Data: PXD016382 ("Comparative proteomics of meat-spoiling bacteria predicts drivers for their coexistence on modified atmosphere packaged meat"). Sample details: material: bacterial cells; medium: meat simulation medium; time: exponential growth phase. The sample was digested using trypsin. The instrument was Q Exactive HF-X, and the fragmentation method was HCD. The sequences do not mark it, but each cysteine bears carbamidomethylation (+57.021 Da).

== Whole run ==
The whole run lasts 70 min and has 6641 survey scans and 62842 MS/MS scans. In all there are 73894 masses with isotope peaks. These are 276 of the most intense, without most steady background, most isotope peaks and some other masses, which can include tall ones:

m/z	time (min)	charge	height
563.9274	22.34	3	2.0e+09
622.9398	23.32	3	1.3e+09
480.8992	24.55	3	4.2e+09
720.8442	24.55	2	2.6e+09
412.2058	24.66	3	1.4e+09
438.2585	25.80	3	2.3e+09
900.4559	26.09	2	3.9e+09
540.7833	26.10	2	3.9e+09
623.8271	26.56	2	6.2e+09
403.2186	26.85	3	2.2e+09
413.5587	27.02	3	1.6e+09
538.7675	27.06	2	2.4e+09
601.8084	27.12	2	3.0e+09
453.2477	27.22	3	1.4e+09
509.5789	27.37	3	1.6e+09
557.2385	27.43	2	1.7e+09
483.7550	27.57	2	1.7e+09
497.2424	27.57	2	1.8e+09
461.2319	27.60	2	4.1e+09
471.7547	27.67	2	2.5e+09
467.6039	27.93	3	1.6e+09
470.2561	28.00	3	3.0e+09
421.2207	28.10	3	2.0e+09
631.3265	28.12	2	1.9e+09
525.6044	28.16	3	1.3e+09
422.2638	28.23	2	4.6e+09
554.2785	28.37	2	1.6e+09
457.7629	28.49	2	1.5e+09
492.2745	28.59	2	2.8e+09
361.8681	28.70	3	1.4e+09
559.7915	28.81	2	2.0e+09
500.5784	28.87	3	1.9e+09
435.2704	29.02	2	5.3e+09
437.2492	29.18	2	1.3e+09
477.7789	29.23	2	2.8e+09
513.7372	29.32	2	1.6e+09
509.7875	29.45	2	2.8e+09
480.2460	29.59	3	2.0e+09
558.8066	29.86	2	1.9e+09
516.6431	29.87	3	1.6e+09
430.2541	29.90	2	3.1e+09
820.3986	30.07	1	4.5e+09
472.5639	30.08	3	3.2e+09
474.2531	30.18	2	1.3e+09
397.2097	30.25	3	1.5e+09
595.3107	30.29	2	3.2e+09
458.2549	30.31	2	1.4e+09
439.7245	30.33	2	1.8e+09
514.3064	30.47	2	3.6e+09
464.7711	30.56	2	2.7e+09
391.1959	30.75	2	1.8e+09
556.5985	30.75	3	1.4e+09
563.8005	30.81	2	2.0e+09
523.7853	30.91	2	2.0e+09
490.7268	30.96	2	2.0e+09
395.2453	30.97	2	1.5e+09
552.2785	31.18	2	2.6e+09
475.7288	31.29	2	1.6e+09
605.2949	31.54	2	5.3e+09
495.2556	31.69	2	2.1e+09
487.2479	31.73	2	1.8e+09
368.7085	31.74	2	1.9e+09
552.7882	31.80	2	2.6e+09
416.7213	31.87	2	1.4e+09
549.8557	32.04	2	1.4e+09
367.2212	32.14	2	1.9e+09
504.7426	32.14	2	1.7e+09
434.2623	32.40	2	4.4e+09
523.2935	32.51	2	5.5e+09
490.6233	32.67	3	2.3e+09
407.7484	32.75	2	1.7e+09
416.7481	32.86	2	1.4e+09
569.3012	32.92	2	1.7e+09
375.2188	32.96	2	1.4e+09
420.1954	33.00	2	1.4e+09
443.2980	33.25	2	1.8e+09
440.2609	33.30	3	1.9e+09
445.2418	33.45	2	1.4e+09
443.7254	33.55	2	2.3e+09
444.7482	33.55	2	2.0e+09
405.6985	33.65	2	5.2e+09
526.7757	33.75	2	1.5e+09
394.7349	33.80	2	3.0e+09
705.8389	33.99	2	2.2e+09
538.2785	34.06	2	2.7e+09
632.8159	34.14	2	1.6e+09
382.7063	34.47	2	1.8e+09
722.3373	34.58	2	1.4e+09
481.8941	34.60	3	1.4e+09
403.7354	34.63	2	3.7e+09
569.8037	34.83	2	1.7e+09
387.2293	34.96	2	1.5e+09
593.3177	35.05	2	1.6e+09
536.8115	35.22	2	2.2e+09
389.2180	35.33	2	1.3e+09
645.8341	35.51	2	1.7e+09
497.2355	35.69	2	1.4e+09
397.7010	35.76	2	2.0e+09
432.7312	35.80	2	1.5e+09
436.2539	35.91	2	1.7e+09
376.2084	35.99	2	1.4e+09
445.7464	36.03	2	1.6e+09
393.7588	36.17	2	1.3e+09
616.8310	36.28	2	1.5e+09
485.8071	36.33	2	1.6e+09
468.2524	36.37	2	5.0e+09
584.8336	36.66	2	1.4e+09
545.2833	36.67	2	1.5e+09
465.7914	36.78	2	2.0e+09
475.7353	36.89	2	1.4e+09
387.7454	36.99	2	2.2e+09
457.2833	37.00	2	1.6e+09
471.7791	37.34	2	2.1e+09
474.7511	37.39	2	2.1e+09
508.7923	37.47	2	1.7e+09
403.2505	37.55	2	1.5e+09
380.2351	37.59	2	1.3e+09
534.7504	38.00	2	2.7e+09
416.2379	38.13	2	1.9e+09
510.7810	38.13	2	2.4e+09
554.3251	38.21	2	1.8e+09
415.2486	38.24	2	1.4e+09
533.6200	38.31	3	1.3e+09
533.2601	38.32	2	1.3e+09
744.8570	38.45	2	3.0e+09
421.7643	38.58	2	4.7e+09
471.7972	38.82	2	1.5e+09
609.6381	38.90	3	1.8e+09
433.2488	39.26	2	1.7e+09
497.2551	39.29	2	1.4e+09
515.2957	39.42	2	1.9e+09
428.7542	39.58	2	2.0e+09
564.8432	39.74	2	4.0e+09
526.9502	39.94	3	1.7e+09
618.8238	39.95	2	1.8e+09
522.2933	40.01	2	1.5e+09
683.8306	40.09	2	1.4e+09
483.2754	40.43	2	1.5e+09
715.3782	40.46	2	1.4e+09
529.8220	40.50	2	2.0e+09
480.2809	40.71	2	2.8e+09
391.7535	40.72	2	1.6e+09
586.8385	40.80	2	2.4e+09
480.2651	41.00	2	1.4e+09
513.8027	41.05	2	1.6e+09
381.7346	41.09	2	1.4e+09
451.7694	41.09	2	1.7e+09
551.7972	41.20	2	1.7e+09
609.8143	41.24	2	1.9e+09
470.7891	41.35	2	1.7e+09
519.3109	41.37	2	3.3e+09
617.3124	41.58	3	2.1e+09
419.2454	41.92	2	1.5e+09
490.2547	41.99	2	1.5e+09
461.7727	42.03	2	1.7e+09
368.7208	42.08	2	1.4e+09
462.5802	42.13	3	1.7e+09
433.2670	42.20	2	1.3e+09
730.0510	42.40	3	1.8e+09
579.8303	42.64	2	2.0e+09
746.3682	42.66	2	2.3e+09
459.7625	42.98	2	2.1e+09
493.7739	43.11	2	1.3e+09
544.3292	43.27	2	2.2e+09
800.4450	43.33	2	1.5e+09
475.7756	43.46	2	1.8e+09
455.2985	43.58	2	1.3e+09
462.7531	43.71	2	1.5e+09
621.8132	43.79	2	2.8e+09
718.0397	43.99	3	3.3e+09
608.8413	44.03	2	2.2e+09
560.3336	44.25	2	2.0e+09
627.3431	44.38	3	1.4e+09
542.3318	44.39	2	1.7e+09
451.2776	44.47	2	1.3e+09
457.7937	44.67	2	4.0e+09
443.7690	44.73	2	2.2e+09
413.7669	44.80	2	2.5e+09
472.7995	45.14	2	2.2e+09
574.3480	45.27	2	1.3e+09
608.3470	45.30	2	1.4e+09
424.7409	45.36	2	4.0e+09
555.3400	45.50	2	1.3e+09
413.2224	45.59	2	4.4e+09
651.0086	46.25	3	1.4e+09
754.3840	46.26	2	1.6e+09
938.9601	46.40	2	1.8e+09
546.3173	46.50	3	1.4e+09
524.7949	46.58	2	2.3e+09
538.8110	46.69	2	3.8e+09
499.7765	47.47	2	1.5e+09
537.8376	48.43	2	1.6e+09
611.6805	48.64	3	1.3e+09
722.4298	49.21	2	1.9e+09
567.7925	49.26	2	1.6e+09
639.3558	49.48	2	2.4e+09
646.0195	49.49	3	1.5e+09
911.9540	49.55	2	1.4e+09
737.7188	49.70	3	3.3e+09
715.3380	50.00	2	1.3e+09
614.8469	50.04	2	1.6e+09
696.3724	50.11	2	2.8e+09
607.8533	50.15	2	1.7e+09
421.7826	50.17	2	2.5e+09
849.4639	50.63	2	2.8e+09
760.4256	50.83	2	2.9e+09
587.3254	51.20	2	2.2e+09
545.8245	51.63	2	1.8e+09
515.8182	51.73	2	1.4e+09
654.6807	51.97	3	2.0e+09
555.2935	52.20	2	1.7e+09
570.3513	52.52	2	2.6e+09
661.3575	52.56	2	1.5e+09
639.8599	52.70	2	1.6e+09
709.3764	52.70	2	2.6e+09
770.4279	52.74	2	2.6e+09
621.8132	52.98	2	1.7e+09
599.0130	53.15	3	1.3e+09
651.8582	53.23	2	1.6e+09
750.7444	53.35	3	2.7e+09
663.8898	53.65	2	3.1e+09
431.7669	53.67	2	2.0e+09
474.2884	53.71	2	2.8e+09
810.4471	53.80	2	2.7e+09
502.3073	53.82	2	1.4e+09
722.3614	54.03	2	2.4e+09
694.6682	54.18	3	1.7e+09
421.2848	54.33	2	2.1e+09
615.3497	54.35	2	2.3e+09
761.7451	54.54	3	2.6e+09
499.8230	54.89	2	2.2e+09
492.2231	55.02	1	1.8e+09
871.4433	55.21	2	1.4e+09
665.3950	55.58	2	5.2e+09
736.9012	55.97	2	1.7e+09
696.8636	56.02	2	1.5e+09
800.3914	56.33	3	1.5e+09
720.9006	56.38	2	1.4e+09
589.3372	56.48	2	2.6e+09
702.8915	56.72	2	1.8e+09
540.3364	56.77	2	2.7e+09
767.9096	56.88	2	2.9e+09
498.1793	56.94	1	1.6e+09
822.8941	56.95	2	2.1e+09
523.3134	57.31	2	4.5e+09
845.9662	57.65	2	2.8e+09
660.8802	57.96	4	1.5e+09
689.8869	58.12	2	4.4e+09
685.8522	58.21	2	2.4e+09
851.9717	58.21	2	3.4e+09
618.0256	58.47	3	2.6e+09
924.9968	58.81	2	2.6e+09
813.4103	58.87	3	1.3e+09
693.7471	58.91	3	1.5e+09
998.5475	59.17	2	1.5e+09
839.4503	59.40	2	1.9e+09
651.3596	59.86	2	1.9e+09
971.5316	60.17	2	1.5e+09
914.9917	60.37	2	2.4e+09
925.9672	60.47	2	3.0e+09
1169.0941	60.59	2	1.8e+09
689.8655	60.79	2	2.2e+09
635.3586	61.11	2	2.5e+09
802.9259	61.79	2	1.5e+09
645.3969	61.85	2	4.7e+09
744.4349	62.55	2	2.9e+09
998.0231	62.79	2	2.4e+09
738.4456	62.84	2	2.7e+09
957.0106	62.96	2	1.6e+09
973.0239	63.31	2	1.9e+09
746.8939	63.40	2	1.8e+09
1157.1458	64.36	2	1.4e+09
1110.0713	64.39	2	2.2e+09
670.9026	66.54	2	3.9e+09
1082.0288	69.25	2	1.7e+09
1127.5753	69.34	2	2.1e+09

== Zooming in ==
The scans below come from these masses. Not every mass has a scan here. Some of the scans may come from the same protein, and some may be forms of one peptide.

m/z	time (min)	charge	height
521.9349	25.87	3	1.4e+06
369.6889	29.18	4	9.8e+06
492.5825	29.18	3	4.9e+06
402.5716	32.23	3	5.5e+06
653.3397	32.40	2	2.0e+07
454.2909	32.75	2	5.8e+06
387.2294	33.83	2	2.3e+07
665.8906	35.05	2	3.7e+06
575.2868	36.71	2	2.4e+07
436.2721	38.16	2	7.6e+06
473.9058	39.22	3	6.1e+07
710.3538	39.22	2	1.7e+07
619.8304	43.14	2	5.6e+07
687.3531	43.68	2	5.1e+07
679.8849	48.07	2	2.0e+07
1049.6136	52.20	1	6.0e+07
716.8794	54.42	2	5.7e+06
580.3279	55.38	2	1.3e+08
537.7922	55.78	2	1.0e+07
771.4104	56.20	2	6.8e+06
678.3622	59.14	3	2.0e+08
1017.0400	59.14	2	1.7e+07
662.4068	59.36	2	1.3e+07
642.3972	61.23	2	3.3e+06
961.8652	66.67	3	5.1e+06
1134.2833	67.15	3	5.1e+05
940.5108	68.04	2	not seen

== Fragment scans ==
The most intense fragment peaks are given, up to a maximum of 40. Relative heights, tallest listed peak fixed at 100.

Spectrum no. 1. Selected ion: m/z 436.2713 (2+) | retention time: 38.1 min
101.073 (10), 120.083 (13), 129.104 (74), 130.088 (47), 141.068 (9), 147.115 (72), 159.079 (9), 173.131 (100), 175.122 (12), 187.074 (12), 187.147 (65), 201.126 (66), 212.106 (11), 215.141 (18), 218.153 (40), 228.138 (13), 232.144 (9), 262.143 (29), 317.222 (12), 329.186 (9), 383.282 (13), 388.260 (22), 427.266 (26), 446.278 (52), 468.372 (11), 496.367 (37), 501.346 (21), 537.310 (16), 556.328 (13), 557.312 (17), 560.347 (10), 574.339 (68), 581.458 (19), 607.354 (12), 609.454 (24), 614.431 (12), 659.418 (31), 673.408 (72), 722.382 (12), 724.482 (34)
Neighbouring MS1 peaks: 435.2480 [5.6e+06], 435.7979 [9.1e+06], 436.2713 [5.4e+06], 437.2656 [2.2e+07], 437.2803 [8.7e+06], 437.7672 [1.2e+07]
Likeliest peptide: QEILAVAK
Match confidence: 99%
From: Lactate dehydrogenase (RAK27_16760, A0AAW9K6J4)
Marked peaks: 147.115 -> y1 | 218.153 -> y2 | 317.222 -> y3 | 388.260 -> y4 | 501.346 -> y5 | 614.431 -> y6 | 129.104 -> y1-H2O | 130.088 -> y1-NH3 | 201.126 -> y2-NH3 | 537.310 -> b5-H2O | 101.073 -> a1 | 427.266 -> precursor-H2O 2+

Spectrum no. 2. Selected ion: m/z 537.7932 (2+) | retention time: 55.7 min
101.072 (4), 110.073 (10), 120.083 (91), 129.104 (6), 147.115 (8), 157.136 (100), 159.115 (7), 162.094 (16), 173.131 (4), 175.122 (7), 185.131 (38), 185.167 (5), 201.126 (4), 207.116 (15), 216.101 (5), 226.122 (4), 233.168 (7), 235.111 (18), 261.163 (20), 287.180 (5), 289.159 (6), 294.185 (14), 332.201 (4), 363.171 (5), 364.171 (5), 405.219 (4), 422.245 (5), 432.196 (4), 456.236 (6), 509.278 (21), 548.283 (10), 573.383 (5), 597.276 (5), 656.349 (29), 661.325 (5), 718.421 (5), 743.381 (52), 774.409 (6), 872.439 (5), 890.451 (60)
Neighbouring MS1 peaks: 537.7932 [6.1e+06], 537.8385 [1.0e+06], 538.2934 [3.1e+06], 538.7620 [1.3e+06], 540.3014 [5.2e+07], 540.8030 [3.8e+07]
Likeliest peptide: ALFSFSQFK
Match confidence: 99%
From: Uncharacterized protein (RAK27_16255, A0AAW9KAS5)
Marked peaks: 147.115 -> y1 | 294.185 -> y2 | 422.245 -> y3 | 509.278 -> y4 | 656.349 -> y5 | 743.381 -> y6 | 890.451 -> y7 | 185.131 -> b2 | 332.201 -> b3 | 129.104 -> y1-H2O | 405.219 -> y3-NH3 | 872.439 -> y7-H2O | 157.136 -> a2 | 207.116 -> int(FS-CO) | 216.101 -> int(SQ) | 233.168 -> int(LF-CO) | 235.111 -> int(FS) | 261.163 -> int(LF) | 363.171 -> int(FSQ) | 101.072 -> imm. Q | 120.083 -> imm. F

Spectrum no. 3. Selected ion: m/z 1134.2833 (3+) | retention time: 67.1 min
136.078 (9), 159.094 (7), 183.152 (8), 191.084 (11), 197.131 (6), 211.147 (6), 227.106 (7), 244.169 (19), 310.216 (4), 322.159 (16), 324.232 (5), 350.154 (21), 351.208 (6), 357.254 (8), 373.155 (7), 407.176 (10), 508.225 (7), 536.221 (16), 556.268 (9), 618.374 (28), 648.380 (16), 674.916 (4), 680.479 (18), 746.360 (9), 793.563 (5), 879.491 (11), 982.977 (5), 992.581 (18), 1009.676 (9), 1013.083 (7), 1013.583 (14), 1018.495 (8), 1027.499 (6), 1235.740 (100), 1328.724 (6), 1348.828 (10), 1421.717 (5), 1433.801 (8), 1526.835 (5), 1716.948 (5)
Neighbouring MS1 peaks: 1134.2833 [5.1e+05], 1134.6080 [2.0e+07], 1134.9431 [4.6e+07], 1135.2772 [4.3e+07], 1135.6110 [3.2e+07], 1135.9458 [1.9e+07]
Likeliest peptide: no peptide assigned

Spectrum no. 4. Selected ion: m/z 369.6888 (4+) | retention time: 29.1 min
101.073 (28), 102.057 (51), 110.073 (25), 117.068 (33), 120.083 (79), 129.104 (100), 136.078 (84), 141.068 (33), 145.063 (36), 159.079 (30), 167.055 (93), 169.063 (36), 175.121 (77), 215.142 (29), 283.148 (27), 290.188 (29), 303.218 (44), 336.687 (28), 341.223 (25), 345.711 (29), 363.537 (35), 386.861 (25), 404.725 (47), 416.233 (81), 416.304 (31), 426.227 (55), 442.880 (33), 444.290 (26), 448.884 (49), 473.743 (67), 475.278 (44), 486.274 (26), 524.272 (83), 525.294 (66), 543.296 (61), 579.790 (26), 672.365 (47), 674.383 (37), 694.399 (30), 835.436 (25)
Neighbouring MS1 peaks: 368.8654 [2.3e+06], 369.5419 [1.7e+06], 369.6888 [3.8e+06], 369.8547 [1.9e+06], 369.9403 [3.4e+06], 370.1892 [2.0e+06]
Likeliest peptide: IEGETDHDYLKR
Match confidence: 99%
From: Lactate dehydrogenase (RAK27_16760, A0AAW9K6J4)
Marked peaks: 175.121 -> y1 | 303.218 -> y2 | 416.304 -> y3 | 290.188 -> y4 2+ | 694.399 -> y5 | 416.233 -> y6 2+ | 473.743 -> y7 2+ | 524.272 -> y8 2+ | 579.790 -> y9-H2O 2+ | 215.142 -> a2 | 102.057 -> imm. E | 110.073 -> imm. H | 136.078 -> imm. Y
Likely also present: SGQYFVNHR, charge 3, m/z 369.85; its peaks: 145.063 -> b2 | 426.227 -> y3 | 525.294 -> y4 | 672.365 -> y5 | 835.436 -> y6

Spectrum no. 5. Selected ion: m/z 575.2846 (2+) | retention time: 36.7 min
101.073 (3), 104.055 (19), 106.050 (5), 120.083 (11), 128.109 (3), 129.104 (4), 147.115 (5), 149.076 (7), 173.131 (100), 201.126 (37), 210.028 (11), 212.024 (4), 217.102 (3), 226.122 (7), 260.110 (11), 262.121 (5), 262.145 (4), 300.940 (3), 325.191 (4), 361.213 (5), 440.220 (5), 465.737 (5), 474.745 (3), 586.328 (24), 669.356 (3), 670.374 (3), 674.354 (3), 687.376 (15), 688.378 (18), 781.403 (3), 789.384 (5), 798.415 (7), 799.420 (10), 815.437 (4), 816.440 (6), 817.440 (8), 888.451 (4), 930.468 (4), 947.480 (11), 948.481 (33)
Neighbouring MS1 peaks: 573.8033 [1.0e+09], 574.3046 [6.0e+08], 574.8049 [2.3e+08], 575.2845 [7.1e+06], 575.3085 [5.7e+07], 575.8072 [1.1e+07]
Likeliest peptide: FNVDNGGEIGK
Match confidence: 90%
From: Uncharacterized protein (RAK27_16255, A0AAW9KAS5)
Marked peaks: 147.115 -> y1 | 674.354 -> y7 | 789.384 -> y8 | 888.451 -> y9 | 262.121 -> b2 | 129.104 -> y1-H2O | 120.083 -> imm. F
Likely also present: SIMQTPQVDK, charge 2, m/z 573.80; its peaks: 201.126 -> b2 | 262.145 -> y2 | 361.213 -> y3 | 586.328 -> y5 | 687.376 -> y6 | 815.437 -> y7

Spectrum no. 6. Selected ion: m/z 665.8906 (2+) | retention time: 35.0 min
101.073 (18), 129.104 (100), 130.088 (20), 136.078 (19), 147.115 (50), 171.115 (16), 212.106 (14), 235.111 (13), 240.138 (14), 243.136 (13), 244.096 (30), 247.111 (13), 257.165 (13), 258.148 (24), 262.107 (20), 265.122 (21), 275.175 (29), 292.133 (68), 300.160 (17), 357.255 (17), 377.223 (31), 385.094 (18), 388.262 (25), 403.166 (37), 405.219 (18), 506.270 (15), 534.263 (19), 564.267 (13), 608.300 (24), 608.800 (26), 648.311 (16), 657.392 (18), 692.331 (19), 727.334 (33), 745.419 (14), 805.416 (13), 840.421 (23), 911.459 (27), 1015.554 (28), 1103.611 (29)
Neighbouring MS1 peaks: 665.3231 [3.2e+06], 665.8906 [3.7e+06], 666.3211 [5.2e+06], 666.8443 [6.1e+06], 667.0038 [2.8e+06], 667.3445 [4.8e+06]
Likeliest peptide: KVNTTTELSPIK
Match confidence: 90%
From: LysR family transcriptional regulator (RAK27_02145, A0AAW9JPR2)
Marked peaks: 147.115 -> y1 | 357.255 -> y3 | 1103.611 -> y10 | 130.088 -> y1-NH3

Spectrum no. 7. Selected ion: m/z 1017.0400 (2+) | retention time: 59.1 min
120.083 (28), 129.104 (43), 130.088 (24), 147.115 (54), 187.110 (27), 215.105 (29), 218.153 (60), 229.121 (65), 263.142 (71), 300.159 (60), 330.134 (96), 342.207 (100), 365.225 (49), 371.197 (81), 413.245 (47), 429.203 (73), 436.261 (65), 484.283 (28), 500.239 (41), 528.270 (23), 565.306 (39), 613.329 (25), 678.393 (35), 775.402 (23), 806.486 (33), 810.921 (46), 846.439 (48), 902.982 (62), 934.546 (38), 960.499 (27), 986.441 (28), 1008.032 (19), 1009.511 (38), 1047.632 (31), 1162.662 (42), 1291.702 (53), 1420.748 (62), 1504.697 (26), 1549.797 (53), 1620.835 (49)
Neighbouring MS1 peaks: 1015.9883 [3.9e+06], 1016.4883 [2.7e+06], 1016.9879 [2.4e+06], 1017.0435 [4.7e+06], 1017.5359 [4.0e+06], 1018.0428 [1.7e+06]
Likeliest peptide: IDLAAEEEDIQKLEAFAK
Match confidence: 99%
From: Flavodoxin (RAK27_08245, A0AAW9K1B0)
Marked peaks: 147.115 -> y1 | 218.153 -> y2 | 365.225 -> y3 | 436.261 -> y4 | 565.306 -> y5 | 678.393 -> y6 | 806.486 -> y7 | 934.546 -> y8 | 1047.632 -> y9 | 1162.662 -> y10 | 1291.702 -> y11 | 1420.748 -> y12 | 1549.797 -> y13 | 775.402 -> y13 2+ | 1620.835 -> y14 | 810.921 -> y14 2+ | 846.439 -> y15 2+ | 902.982 -> y16 2+ | 960.499 -> y17 2+ | 229.121 -> b2 | 342.207 -> b3 | 413.245 -> b4 | 484.283 -> b5 | 613.329 -> b6 | 986.441 -> b9 | 129.104 -> y1-H2O | 130.088 -> y1-NH3 | 1008.032 -> precursor-H2O 2+ | 300.159 -> int(DLA) | 371.197 -> int(DLAA) | 120.083 -> imm. F
Likely also present: DVDVVFDTMGGASQIDSFK, charge 2, m/z 1015.98; its peaks: 215.105 -> b2 | 330.134 -> b3 | 429.203 -> b4 | 528.270 -> b5 | 1009.511 -> y10

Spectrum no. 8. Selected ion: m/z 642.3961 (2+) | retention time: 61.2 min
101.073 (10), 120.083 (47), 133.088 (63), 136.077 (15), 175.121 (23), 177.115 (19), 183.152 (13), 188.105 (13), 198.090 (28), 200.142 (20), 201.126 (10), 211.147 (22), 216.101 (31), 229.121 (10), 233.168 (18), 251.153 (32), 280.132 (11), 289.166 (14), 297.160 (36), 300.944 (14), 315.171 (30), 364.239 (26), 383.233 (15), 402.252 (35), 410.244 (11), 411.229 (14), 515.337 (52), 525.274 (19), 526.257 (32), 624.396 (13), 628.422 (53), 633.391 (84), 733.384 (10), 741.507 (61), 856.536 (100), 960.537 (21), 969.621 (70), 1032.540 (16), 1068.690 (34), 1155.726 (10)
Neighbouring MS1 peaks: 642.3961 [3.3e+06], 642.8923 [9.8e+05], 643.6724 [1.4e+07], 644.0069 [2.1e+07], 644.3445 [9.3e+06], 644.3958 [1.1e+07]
Likeliest peptide: QSVIDLLIINR
Match confidence: 99%
From: LysR family transcriptional regulator (RAK27_02145, A0AAW9JPR2)
Marked peaks: 175.121 -> y1 | 289.166 -> y2 | 402.252 -> y3 | 515.337 -> y4 | 628.422 -> y5 | 741.507 -> y6 | 856.536 -> y7 | 969.621 -> y8 | 1068.690 -> y9 | 1155.726 -> y10 | 216.101 -> b2 | 315.171 -> b3 | 198.090 -> b2-H2O | 297.160 -> b3-H2O | 410.244 -> b4-H2O | 411.229 -> b4-NH3 | 525.274 -> b5-H2O | 526.257 -> b5-NH3 | 101.073 -> a1 | 188.105 -> a2 | 633.391 -> precursor-H2O 2+ | 201.126 -> int(ID-CO) | 229.121 -> int(ID)

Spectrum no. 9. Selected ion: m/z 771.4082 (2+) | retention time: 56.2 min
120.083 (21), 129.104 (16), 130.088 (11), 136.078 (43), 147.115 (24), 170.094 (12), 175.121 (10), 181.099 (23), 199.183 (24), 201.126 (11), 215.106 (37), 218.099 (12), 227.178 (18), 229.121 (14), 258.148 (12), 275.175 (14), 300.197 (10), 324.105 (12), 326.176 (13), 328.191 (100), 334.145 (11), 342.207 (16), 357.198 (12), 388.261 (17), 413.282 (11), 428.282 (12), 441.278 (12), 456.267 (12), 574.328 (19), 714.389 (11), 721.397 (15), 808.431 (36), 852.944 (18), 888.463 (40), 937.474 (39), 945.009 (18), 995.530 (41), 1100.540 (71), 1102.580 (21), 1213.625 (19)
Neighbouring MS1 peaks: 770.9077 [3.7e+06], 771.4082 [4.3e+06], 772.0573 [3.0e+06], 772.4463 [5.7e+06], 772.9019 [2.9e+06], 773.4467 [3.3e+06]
Likeliest peptide: VDLLYESFGEIQK at M+1
Match confidence: 99%
From: HD domain-containing protein (RAK27_08835, A0AAW9K2Q4)
Marked peaks: 147.115 -> y1 | 275.175 -> y2 | 388.261 -> y3 | 574.328 -> y5 | 721.397 -> y6 | 808.431 -> y7 | 937.474 -> y8 | 1100.540 -> y9 | 1213.625 -> y10 | 215.106 -> b2 | 328.191 -> b3 | 441.278 -> b4 | 129.104 -> y1-H2O | 130.088 -> y1-NH3 | 258.148 -> y2-NH3 | 300.197 -> a3 | 413.282 -> a4 | 199.183 -> int(LL-CO) | 201.126 -> int(DL-CO) | 227.178 -> int(LL) | 229.121 -> int(DL) | 334.145 -> int(FGE) | 342.207 -> int(DLL) | 120.083 -> imm. F | 136.078 -> imm. Y

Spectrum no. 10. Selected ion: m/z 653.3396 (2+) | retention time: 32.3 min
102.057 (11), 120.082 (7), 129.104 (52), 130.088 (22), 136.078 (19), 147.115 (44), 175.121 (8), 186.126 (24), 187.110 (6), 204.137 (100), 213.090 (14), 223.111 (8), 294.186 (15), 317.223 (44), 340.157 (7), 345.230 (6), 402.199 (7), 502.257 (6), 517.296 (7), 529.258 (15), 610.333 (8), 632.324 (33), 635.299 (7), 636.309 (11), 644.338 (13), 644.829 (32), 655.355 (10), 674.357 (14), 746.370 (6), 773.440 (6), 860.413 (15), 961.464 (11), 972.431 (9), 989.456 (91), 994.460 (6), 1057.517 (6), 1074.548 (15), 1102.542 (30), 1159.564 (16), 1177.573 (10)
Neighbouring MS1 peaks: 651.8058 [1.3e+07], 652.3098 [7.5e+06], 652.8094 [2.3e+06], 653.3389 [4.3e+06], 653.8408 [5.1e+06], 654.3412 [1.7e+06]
Likeliest peptide: RFNVDNGGEIGK
Match confidence: 99%
From: Uncharacterized protein (RAK27_16255, A0AAW9KAS5)
Marked peaks: 147.115 -> y1 | 204.137 -> y2 | 317.223 -> y3 | 674.357 -> y7 | 517.296 -> b4 | 632.324 -> b5 | 746.370 -> b6 | 402.199 -> b7 2+ | 860.413 -> b8 | 989.456 -> b9 | 1102.542 -> b10 | 1159.564 -> b11 | 129.104 -> y1-H2O | 130.088 -> y1-NH3 | 186.126 -> y2-H2O | 187.110 -> y2-NH3 | 972.431 -> b9-NH3 | 961.464 -> a9 | 1074.548 -> a10 | 644.338 -> precursor-H2O 2+ | 644.829 -> precursor-NH3 2+ | 102.057 -> imm. E | 120.082 -> imm. F

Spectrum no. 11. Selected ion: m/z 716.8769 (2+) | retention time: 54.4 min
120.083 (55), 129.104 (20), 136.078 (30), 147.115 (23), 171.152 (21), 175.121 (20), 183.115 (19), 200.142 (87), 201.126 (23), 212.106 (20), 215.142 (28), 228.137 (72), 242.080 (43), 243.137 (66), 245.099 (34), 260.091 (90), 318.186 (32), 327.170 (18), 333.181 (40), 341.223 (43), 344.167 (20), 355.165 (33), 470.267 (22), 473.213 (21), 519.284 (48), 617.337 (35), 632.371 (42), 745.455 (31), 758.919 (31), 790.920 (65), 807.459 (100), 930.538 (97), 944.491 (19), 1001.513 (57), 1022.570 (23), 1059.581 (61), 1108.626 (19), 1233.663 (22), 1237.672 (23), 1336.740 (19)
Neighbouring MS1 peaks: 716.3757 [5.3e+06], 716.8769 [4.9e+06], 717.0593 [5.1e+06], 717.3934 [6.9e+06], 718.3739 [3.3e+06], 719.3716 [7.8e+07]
Likeliest peptide: DGSLEGQILSVADK at M+1
Match confidence: 99%
From: HD domain-containing protein (RAK27_08835, A0AAW9K2Q4)
Marked peaks: 147.115 -> y1 | 333.181 -> y3 | 519.284 -> y5 | 632.371 -> y6 | 745.455 -> y7 | 930.538 -> y9 | 1059.581 -> y10 | 260.091 -> b3 | 129.104 -> y1-H2O | 242.080 -> b3-H2O | 355.165 -> b4-H2O

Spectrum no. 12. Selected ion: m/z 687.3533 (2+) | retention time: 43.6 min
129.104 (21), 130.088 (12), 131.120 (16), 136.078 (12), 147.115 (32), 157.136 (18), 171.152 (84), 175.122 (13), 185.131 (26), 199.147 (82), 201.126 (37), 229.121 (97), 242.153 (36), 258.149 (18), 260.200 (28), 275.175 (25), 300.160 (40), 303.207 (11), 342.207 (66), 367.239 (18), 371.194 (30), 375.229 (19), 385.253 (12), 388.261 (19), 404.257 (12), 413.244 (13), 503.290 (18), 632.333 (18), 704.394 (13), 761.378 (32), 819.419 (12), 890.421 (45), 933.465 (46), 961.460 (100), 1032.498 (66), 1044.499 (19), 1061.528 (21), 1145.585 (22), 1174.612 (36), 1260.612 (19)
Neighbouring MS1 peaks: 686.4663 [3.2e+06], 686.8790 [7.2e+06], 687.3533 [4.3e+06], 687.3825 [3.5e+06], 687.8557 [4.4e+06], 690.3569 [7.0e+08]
Against scan 7, this peptide measures about 659.37 Da lighter. The peaks in common include that scan's b2, b3, b4 and y1. Shifted by that mass: that scan's y8 to 275.175 (y2 here), y9 to 388.261 (y3 here), y10 to 503.290 (y4 here), y11 to 632.333 (y5 here), y12 to 761.378 (y6 here).
Likeliest peptide: IDLAAEEEDIQK
Match confidence: 99%
From: Flavodoxin (RAK27_08245, A0AAW9K1B0)
Marked peaks: 147.115 -> y1 | 275.175 -> y2 | 388.261 -> y3 | 503.290 -> y4 | 632.333 -> y5 | 761.378 -> y6 | 890.421 -> y7 | 961.460 -> y8 | 1032.498 -> y9 | 1145.585 -> y10 | 1260.612 -> y11 | 229.121 -> b2 | 342.207 -> b3 | 413.244 -> b4 | 129.104 -> y1-H2O | 130.088 -> y1-NH3 | 258.149 -> y2-NH3 | 201.126 -> a2 | 385.253 -> a4 | 157.136 -> int(LA-CO) | 185.131 -> int(LA) | 242.153 -> int(IQ) | 300.160 -> int(DLA) | 371.194 -> int(DLAA)

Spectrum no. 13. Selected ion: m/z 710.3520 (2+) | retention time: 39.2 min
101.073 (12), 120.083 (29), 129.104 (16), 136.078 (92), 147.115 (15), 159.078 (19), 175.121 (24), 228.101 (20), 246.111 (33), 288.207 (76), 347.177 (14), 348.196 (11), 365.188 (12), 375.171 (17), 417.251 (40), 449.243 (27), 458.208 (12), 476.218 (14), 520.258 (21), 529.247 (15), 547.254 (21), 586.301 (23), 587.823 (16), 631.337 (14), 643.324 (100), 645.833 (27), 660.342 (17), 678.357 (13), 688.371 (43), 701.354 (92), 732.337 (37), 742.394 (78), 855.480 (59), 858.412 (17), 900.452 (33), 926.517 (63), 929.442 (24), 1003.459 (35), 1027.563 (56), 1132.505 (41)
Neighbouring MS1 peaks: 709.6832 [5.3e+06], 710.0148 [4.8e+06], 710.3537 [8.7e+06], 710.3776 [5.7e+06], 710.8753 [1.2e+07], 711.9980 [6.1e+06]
Likeliest peptide: ESFRPDVGDEIR
Match confidence: 90%
From: DUF2187 domain-containing protein (RAK27_06160, A0AAW9K4Q1)
Marked peaks: 175.121 -> y1 | 288.207 -> y2 | 417.251 -> y3 | 688.371 -> y6 | 900.452 -> y8 | 645.833 -> y11 2+ | 520.258 -> b4 | 732.337 -> b6 | 1003.459 -> b9 | 1132.505 -> b10 | 701.354 -> precursor-H2O 2+ | 120.083 -> imm. F

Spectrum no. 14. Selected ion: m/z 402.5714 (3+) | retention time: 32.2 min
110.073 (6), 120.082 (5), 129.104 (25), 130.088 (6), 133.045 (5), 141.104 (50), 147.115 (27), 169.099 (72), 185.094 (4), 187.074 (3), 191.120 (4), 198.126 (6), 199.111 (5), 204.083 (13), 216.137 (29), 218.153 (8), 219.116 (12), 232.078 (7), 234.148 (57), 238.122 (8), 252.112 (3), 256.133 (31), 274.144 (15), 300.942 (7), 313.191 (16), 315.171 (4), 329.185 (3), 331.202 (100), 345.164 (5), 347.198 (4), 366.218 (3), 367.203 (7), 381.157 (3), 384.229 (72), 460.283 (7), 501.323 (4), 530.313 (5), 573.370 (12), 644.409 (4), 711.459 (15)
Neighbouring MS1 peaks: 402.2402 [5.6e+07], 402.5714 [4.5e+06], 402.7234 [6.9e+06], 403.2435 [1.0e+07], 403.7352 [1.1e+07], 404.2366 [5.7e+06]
Likeliest peptide: IENHPIVINR at M+1
Match confidence: 35%
From: LysR family transcriptional regulator (RAK27_02145, A0AAW9JPR2), if the peptide is right
Marked peaks: 501.323 -> y4 | 711.459 -> y6 | 329.185 -> a3 | 110.073 -> imm. H

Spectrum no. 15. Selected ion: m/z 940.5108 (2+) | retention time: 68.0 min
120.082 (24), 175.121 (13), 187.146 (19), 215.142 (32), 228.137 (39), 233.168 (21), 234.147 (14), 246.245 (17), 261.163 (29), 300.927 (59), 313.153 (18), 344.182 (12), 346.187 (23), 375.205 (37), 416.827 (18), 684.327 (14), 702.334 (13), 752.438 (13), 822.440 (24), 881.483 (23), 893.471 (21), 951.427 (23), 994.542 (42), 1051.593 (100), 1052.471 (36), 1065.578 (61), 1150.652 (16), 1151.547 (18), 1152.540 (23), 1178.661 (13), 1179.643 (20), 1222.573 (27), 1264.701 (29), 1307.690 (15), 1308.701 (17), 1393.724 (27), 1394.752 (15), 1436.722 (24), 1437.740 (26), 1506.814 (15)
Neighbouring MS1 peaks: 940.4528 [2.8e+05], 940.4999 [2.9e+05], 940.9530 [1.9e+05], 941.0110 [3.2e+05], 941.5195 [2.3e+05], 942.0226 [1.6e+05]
Likeliest peptide: no confident match
Several fragments fit a peptide of similar m/z: IGSSVEEIATAAEQFLSK, charge 2, m/z 940.50; its peaks: 702.334 -> b7 | 822.440 -> y7 | 893.471 -> y8 | 1307.690 -> y12 | 1436.722 -> y13

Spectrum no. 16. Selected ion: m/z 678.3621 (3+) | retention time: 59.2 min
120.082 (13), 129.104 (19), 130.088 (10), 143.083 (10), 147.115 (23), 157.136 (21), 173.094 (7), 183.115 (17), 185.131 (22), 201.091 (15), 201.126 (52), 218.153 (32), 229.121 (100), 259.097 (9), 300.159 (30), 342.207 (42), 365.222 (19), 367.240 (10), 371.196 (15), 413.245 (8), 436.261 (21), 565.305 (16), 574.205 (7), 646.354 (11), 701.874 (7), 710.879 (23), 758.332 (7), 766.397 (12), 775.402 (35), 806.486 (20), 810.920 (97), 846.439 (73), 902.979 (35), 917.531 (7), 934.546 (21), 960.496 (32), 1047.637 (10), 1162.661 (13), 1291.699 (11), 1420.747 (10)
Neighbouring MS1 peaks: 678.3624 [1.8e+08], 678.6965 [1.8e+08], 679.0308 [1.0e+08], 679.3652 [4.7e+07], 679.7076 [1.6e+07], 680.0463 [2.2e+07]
Same neutral mass as scan 7, at another charge and at about the same time. Shared peaks include scan 7's y10, y11, y12, y13 2+, y14 2+, y15 2+, y16 2+ and y17 2+.
Likeliest peptide: IDLAAEEEDIQKLEAFAK
Match confidence: 99%
From: Flavodoxin (RAK27_08245, A0AAW9K1B0)
Marked peaks: 147.115 -> y1 | 218.153 -> y2 | 365.222 -> y3 | 183.115 -> y3 2+ | 436.261 -> y4 | 565.305 -> y5 | 806.486 -> y7 | 934.546 -> y8 | 1047.637 -> y9 | 1162.661 -> y10 | 1291.699 -> y11 | 646.354 -> y11 2+ | 1420.747 -> y12 | 710.879 -> y12 2+ | 775.402 -> y13 2+ | 810.920 -> y14 2+ | 846.439 -> y15 2+ | 902.979 -> y16 2+ | 960.496 -> y17 2+ | 229.121 -> b2 | 342.207 -> b3 | 413.245 -> b4 | 129.104 -> y1-H2O | 130.088 -> y1-NH3 | 701.874 -> y12-H2O 2+ | 766.397 -> y13-H2O 2+ | 201.126 -> a2 | 143.083 -> int(AA) | 157.136 -> int(LA-CO) | 173.094 -> int(AE-CO) | 185.131 -> int(LA) | 201.091 -> int(AE) | 259.097 -> int(EE) | 300.159 -> int(DLA) | 371.196 -> int(DLAA) | 120.082 -> imm. F

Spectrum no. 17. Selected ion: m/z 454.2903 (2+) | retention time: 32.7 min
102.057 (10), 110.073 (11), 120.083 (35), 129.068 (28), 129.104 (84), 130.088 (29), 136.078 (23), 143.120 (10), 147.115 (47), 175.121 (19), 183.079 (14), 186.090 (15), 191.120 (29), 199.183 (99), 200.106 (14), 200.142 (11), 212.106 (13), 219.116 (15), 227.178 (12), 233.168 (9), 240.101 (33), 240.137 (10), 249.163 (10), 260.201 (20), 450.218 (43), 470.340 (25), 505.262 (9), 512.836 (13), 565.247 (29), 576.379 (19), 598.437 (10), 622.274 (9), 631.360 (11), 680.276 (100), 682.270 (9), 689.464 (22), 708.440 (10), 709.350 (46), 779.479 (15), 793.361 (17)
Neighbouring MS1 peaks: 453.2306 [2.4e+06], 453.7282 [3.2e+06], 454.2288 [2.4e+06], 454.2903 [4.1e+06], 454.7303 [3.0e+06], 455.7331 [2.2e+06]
Likeliest peptide: KATLAYIK
Match confidence: 99%
From: LysR family transcriptional regulator (RAK27_02145, A0AAW9JPR2)
Marked peaks: 147.115 -> y1 | 260.201 -> y2 | 708.440 -> y6 | 779.479 -> y7 | 200.142 -> b2 | 129.104 -> y1-H2O | 130.088 -> y1-NH3 | 631.360 -> b6-NH3 | 136.078 -> imm. Y

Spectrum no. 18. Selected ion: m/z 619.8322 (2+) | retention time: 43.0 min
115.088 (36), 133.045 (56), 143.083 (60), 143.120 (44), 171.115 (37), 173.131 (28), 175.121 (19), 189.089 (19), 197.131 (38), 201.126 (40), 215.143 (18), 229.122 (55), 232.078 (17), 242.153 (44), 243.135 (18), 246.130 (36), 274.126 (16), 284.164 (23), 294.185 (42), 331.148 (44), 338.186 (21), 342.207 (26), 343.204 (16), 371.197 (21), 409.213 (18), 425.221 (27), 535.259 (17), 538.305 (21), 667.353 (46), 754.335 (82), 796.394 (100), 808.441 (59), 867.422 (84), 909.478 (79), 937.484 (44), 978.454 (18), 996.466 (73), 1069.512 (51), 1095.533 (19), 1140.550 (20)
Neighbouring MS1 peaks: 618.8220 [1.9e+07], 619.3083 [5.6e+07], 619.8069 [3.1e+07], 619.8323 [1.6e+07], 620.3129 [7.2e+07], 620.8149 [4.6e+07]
Likeliest peptide: STLEGSQTFLR
Match confidence: 90%
From: Uncharacterized protein (RAK27_16255, A0AAW9KAS5)
Marked peaks: 175.121 -> y1 | 808.441 -> y7 | 937.484 -> y8 | 189.089 -> b2 | 284.164 -> b3-H2O

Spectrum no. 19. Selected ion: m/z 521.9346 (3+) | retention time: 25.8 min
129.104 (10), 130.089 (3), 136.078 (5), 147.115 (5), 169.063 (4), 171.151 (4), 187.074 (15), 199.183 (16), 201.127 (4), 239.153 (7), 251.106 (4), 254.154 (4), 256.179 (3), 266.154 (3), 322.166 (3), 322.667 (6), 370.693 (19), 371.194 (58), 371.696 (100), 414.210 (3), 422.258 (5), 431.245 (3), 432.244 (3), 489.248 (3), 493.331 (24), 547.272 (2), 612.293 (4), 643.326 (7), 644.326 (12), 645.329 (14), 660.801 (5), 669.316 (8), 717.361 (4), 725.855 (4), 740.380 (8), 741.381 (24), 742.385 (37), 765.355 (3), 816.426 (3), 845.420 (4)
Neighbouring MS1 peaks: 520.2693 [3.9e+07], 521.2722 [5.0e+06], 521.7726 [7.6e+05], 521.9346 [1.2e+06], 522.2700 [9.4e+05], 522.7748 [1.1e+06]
Likeliest peptide: LINSENKECTVEK
Match confidence: 90%
From: MerR family transcriptional regulator (RAK27_05960, A0AAW9JXH4)
Marked peaks: 147.115 -> y1 | 765.355 -> y6 | 612.293 -> y10 2+ | 669.316 -> y11 2+ | 725.855 -> y12 2+ | 129.104 -> y1-H2O | 130.089 -> y1-NH3 | 660.801 -> y11-NH3 2+ | 199.183 -> a2

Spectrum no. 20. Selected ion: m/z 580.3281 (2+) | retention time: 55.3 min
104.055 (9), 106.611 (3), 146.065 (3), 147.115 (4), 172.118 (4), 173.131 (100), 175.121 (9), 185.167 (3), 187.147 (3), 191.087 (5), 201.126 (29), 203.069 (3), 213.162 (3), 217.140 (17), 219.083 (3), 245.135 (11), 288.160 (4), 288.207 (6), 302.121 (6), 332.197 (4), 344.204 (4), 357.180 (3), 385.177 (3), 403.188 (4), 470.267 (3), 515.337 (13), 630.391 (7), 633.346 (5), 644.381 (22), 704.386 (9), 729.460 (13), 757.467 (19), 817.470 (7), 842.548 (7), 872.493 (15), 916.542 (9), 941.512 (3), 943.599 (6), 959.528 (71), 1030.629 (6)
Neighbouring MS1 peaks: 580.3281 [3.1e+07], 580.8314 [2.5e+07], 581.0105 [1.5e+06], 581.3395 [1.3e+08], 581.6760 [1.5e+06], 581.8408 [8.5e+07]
Likeliest peptide: SLSDLENIIR
Match confidence: 99%
From: HD domain-containing protein (RAK27_08835, A0AAW9K2Q4)
Marked peaks: 175.121 -> y1 | 288.207 -> y2 | 515.337 -> y4 | 644.381 -> y5 | 757.467 -> y6 | 872.493 -> y7 | 959.528 -> y8 | 201.126 -> b2 | 288.160 -> b3 | 403.188 -> b4 | 941.512 -> y8-H2O | 385.177 -> b4-H2O | 173.131 -> a2 | 203.069 -> int(SD) | 357.180 -> int(LEN) | 470.267 -> int(LENI)

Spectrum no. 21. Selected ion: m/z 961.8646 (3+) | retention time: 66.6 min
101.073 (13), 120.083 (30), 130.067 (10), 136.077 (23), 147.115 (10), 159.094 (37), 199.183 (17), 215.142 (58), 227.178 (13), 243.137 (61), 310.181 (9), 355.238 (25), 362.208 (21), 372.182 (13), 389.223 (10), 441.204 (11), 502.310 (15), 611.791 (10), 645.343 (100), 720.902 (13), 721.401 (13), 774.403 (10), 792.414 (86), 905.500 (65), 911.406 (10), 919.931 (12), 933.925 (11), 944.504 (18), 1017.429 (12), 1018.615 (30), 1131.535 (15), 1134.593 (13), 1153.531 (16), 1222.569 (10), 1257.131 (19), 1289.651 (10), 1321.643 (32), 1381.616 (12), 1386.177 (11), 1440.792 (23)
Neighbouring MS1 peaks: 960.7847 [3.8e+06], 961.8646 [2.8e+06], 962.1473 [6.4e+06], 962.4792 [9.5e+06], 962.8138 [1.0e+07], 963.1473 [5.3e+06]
Likeliest peptide: ILQFIGNNEEAIVPLVHLVDIDEYK at M+2
Match confidence: 55%
Could also be: ILQFIGNN(deam)EEAIVPLVHLVDIDEYK at M+1, 15%; ILQFIGN(deam)NEEAIVPLVHLVDIDEYK at M+1, 15%
The extra dalton could be deamidation or an isotope peak.
From: Lactate dehydrogenase (RAK27_16760, A0AAW9K6J4)
Marked peaks (best match): 147.115 -> y1 | 310.181 -> y2 | 1440.792 -> y12 | 720.902 -> y12 2+ | 227.178 -> b2 | 355.238 -> b3 | 502.310 -> b4 | 199.183 -> a2 | 389.223 -> int(LQF) | 101.073 -> imm. Q | 120.083 -> imm. F | 136.077 -> imm. Y | 721.401 -> y12 2+ M+1

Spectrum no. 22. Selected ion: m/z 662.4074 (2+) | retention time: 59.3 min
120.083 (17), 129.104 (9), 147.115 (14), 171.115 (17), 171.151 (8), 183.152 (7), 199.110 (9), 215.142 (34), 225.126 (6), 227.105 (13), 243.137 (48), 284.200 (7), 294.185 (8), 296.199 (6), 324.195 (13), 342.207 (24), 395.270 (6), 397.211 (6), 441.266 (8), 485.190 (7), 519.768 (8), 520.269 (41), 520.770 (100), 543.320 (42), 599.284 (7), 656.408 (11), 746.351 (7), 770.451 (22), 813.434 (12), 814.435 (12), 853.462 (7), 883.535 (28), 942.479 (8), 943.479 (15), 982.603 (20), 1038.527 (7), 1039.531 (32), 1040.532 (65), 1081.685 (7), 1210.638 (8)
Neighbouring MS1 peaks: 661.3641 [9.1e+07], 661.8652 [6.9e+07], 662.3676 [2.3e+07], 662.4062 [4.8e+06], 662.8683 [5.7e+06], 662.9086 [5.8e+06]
Likeliest peptide: ELVVLNLPGLEK
Match confidence: 99%
From: Lactate dehydrogenase (RAK27_16760, A0AAW9K6J4)
Marked peaks: 147.115 -> y1 | 543.320 -> y5 | 656.408 -> y6 | 770.451 -> y7 | 883.535 -> y8 | 982.603 -> y9 | 243.137 -> b2 | 342.207 -> b3 | 129.104 -> y1-H2O | 225.126 -> b2-H2O | 324.195 -> b3-H2O | 215.142 -> a2 | 397.211 -> int(PGLE)

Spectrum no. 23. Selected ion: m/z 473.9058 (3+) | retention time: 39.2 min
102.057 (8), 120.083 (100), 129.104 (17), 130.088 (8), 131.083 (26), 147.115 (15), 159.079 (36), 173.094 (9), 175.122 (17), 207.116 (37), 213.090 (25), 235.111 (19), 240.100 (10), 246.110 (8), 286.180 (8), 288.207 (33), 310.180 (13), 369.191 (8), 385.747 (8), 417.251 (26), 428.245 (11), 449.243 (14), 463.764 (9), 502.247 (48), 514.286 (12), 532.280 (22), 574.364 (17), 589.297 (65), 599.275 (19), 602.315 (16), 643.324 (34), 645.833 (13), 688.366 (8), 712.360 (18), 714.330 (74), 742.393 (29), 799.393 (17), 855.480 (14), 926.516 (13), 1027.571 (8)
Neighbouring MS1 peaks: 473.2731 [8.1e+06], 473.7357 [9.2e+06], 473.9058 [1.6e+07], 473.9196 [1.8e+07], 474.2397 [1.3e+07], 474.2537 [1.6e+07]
The same neutral mass as scan 13, at another charge and at about the same time. Shared peaks include scan 13's y1, y2, y3, y6 and y11 2+.
Likeliest peptide: ESFRPDVGDEIR
Match confidence: 99%
From: DUF2187 domain-containing protein (RAK27_06160, A0AAW9K4Q1)
Marked peaks: 175.122 -> y1 | 288.207 -> y2 | 417.251 -> y3 | 532.280 -> y4 | 589.297 -> y5 | 688.366 -> y6 | 602.315 -> y10 2+ | 645.833 -> y11 2+ | 502.247 -> b4-H2O | 714.330 -> b6-H2O | 102.057 -> a1 | 207.116 -> int(SF-CO) | 213.090 -> int(PD) | 235.111 -> int(SF) | 369.191 -> int(RPD) | 120.083 -> imm. F

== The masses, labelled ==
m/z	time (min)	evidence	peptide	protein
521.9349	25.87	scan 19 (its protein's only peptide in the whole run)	LINSENKECTVEK	MerR family transcriptional regulator (A0AAW9JXH4) (rests on one peptide)
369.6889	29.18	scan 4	IEGETDHDYLKR	Lactate dehydrogenase (A0AAW9K6J4)
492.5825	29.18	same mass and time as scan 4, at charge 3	IEGETDHDYLKR	Lactate dehydrogenase (A0AAW9K6J4)
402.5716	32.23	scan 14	IENHPIVINR at M+1 (only a guess)	LysR family transcriptional regulator (A0AAW9JPR2), if the peptide is right
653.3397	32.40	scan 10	RFNVDNGGEIGK	Uncharacterized protein (A0AAW9KAS5)
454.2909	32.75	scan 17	KATLAYIK	LysR family transcriptional regulator (A0AAW9JPR2)
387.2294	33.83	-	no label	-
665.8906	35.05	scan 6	KVNTTTELSPIK	LysR family transcriptional regulator (A0AAW9JPR2)
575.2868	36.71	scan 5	FNVDNGGEIGK	Uncharacterized protein (A0AAW9KAS5)
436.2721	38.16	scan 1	QEILAVAK	Lactate dehydrogenase (A0AAW9K6J4)
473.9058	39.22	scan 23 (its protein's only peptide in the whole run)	ESFRPDVGDEIR	DUF2187 domain-containing protein (A0AAW9K4Q1) (rests on one peptide)
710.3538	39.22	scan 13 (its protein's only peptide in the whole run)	ESFRPDVGDEIR	DUF2187 domain-containing protein (A0AAW9K4Q1) (rests on one peptide)
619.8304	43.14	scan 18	STLEGSQTFLR	Uncharacterized protein (A0AAW9KAS5)
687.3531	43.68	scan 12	IDLAAEEEDIQK	Flavodoxin (A0AAW9K1B0)
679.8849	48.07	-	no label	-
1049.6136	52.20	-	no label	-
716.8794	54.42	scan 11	DGSLEGQILSVADK at M+1	HD domain-containing protein (A0AAW9K2Q4)
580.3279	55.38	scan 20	SLSDLENIIR	HD domain-containing protein (A0AAW9K2Q4)
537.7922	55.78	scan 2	ALFSFSQFK	Uncharacterized protein (A0AAW9KAS5)
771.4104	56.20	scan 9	VDLLYESFGEIQK at M+1	HD domain-containing protein (A0AAW9K2Q4)
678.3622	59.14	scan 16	IDLAAEEEDIQKLEAFAK	Flavodoxin (A0AAW9K1B0)
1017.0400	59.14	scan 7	IDLAAEEEDIQKLEAFAK	Flavodoxin (A0AAW9K1B0)
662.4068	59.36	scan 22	ELVVLNLPGLEK	Lactate dehydrogenase (A0AAW9K6J4)
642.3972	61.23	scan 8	QSVIDLLIINR	LysR family transcriptional regulator (A0AAW9JPR2)
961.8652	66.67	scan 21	ILQFIGNNEEAIVPLVHLVDIDEYK at M+2 (uncertain)	Lactate dehydrogenase (A0AAW9K6J4)
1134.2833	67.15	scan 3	no label	-
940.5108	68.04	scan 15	no label	-

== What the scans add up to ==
- Scans 1, 4, 21 and 22: 4 peptides of Lactate dehydrogenase (RAK27_16760, A0AAW9K6J4). These scans cover residues 33-44, 85-96, 242-266 and 295-302 of its 315 residues.
- Scans 2, 5, 10 and 18: 4 peptides of Uncharacterized protein (RAK27_16255, A0AAW9KAS5). These scans cover residues 47-55, 73-83 and 116-127 of its 160 residues.
- Scans 6, 8 and 17: 3 peptides of LysR family transcriptional regulator (RAK27_02145, A0AAW9JPR2). These scans cover residues 127-137, 183-190 and 234-245 of its 267 residues. Scan 14 may belong here too.
- Scans 7, 12 and 16: 2 peptides of Flavodoxin (RAK27_08245, A0AAW9K1B0). These scans cover residues 123-140 of its 146 residues.
- Scans 9, 11 and 20: 3 peptides of HD domain-containing protein (RAK27_08835, A0AAW9K2Q4). These scans cover residues 9-18 and 125-151 of its 213 residues.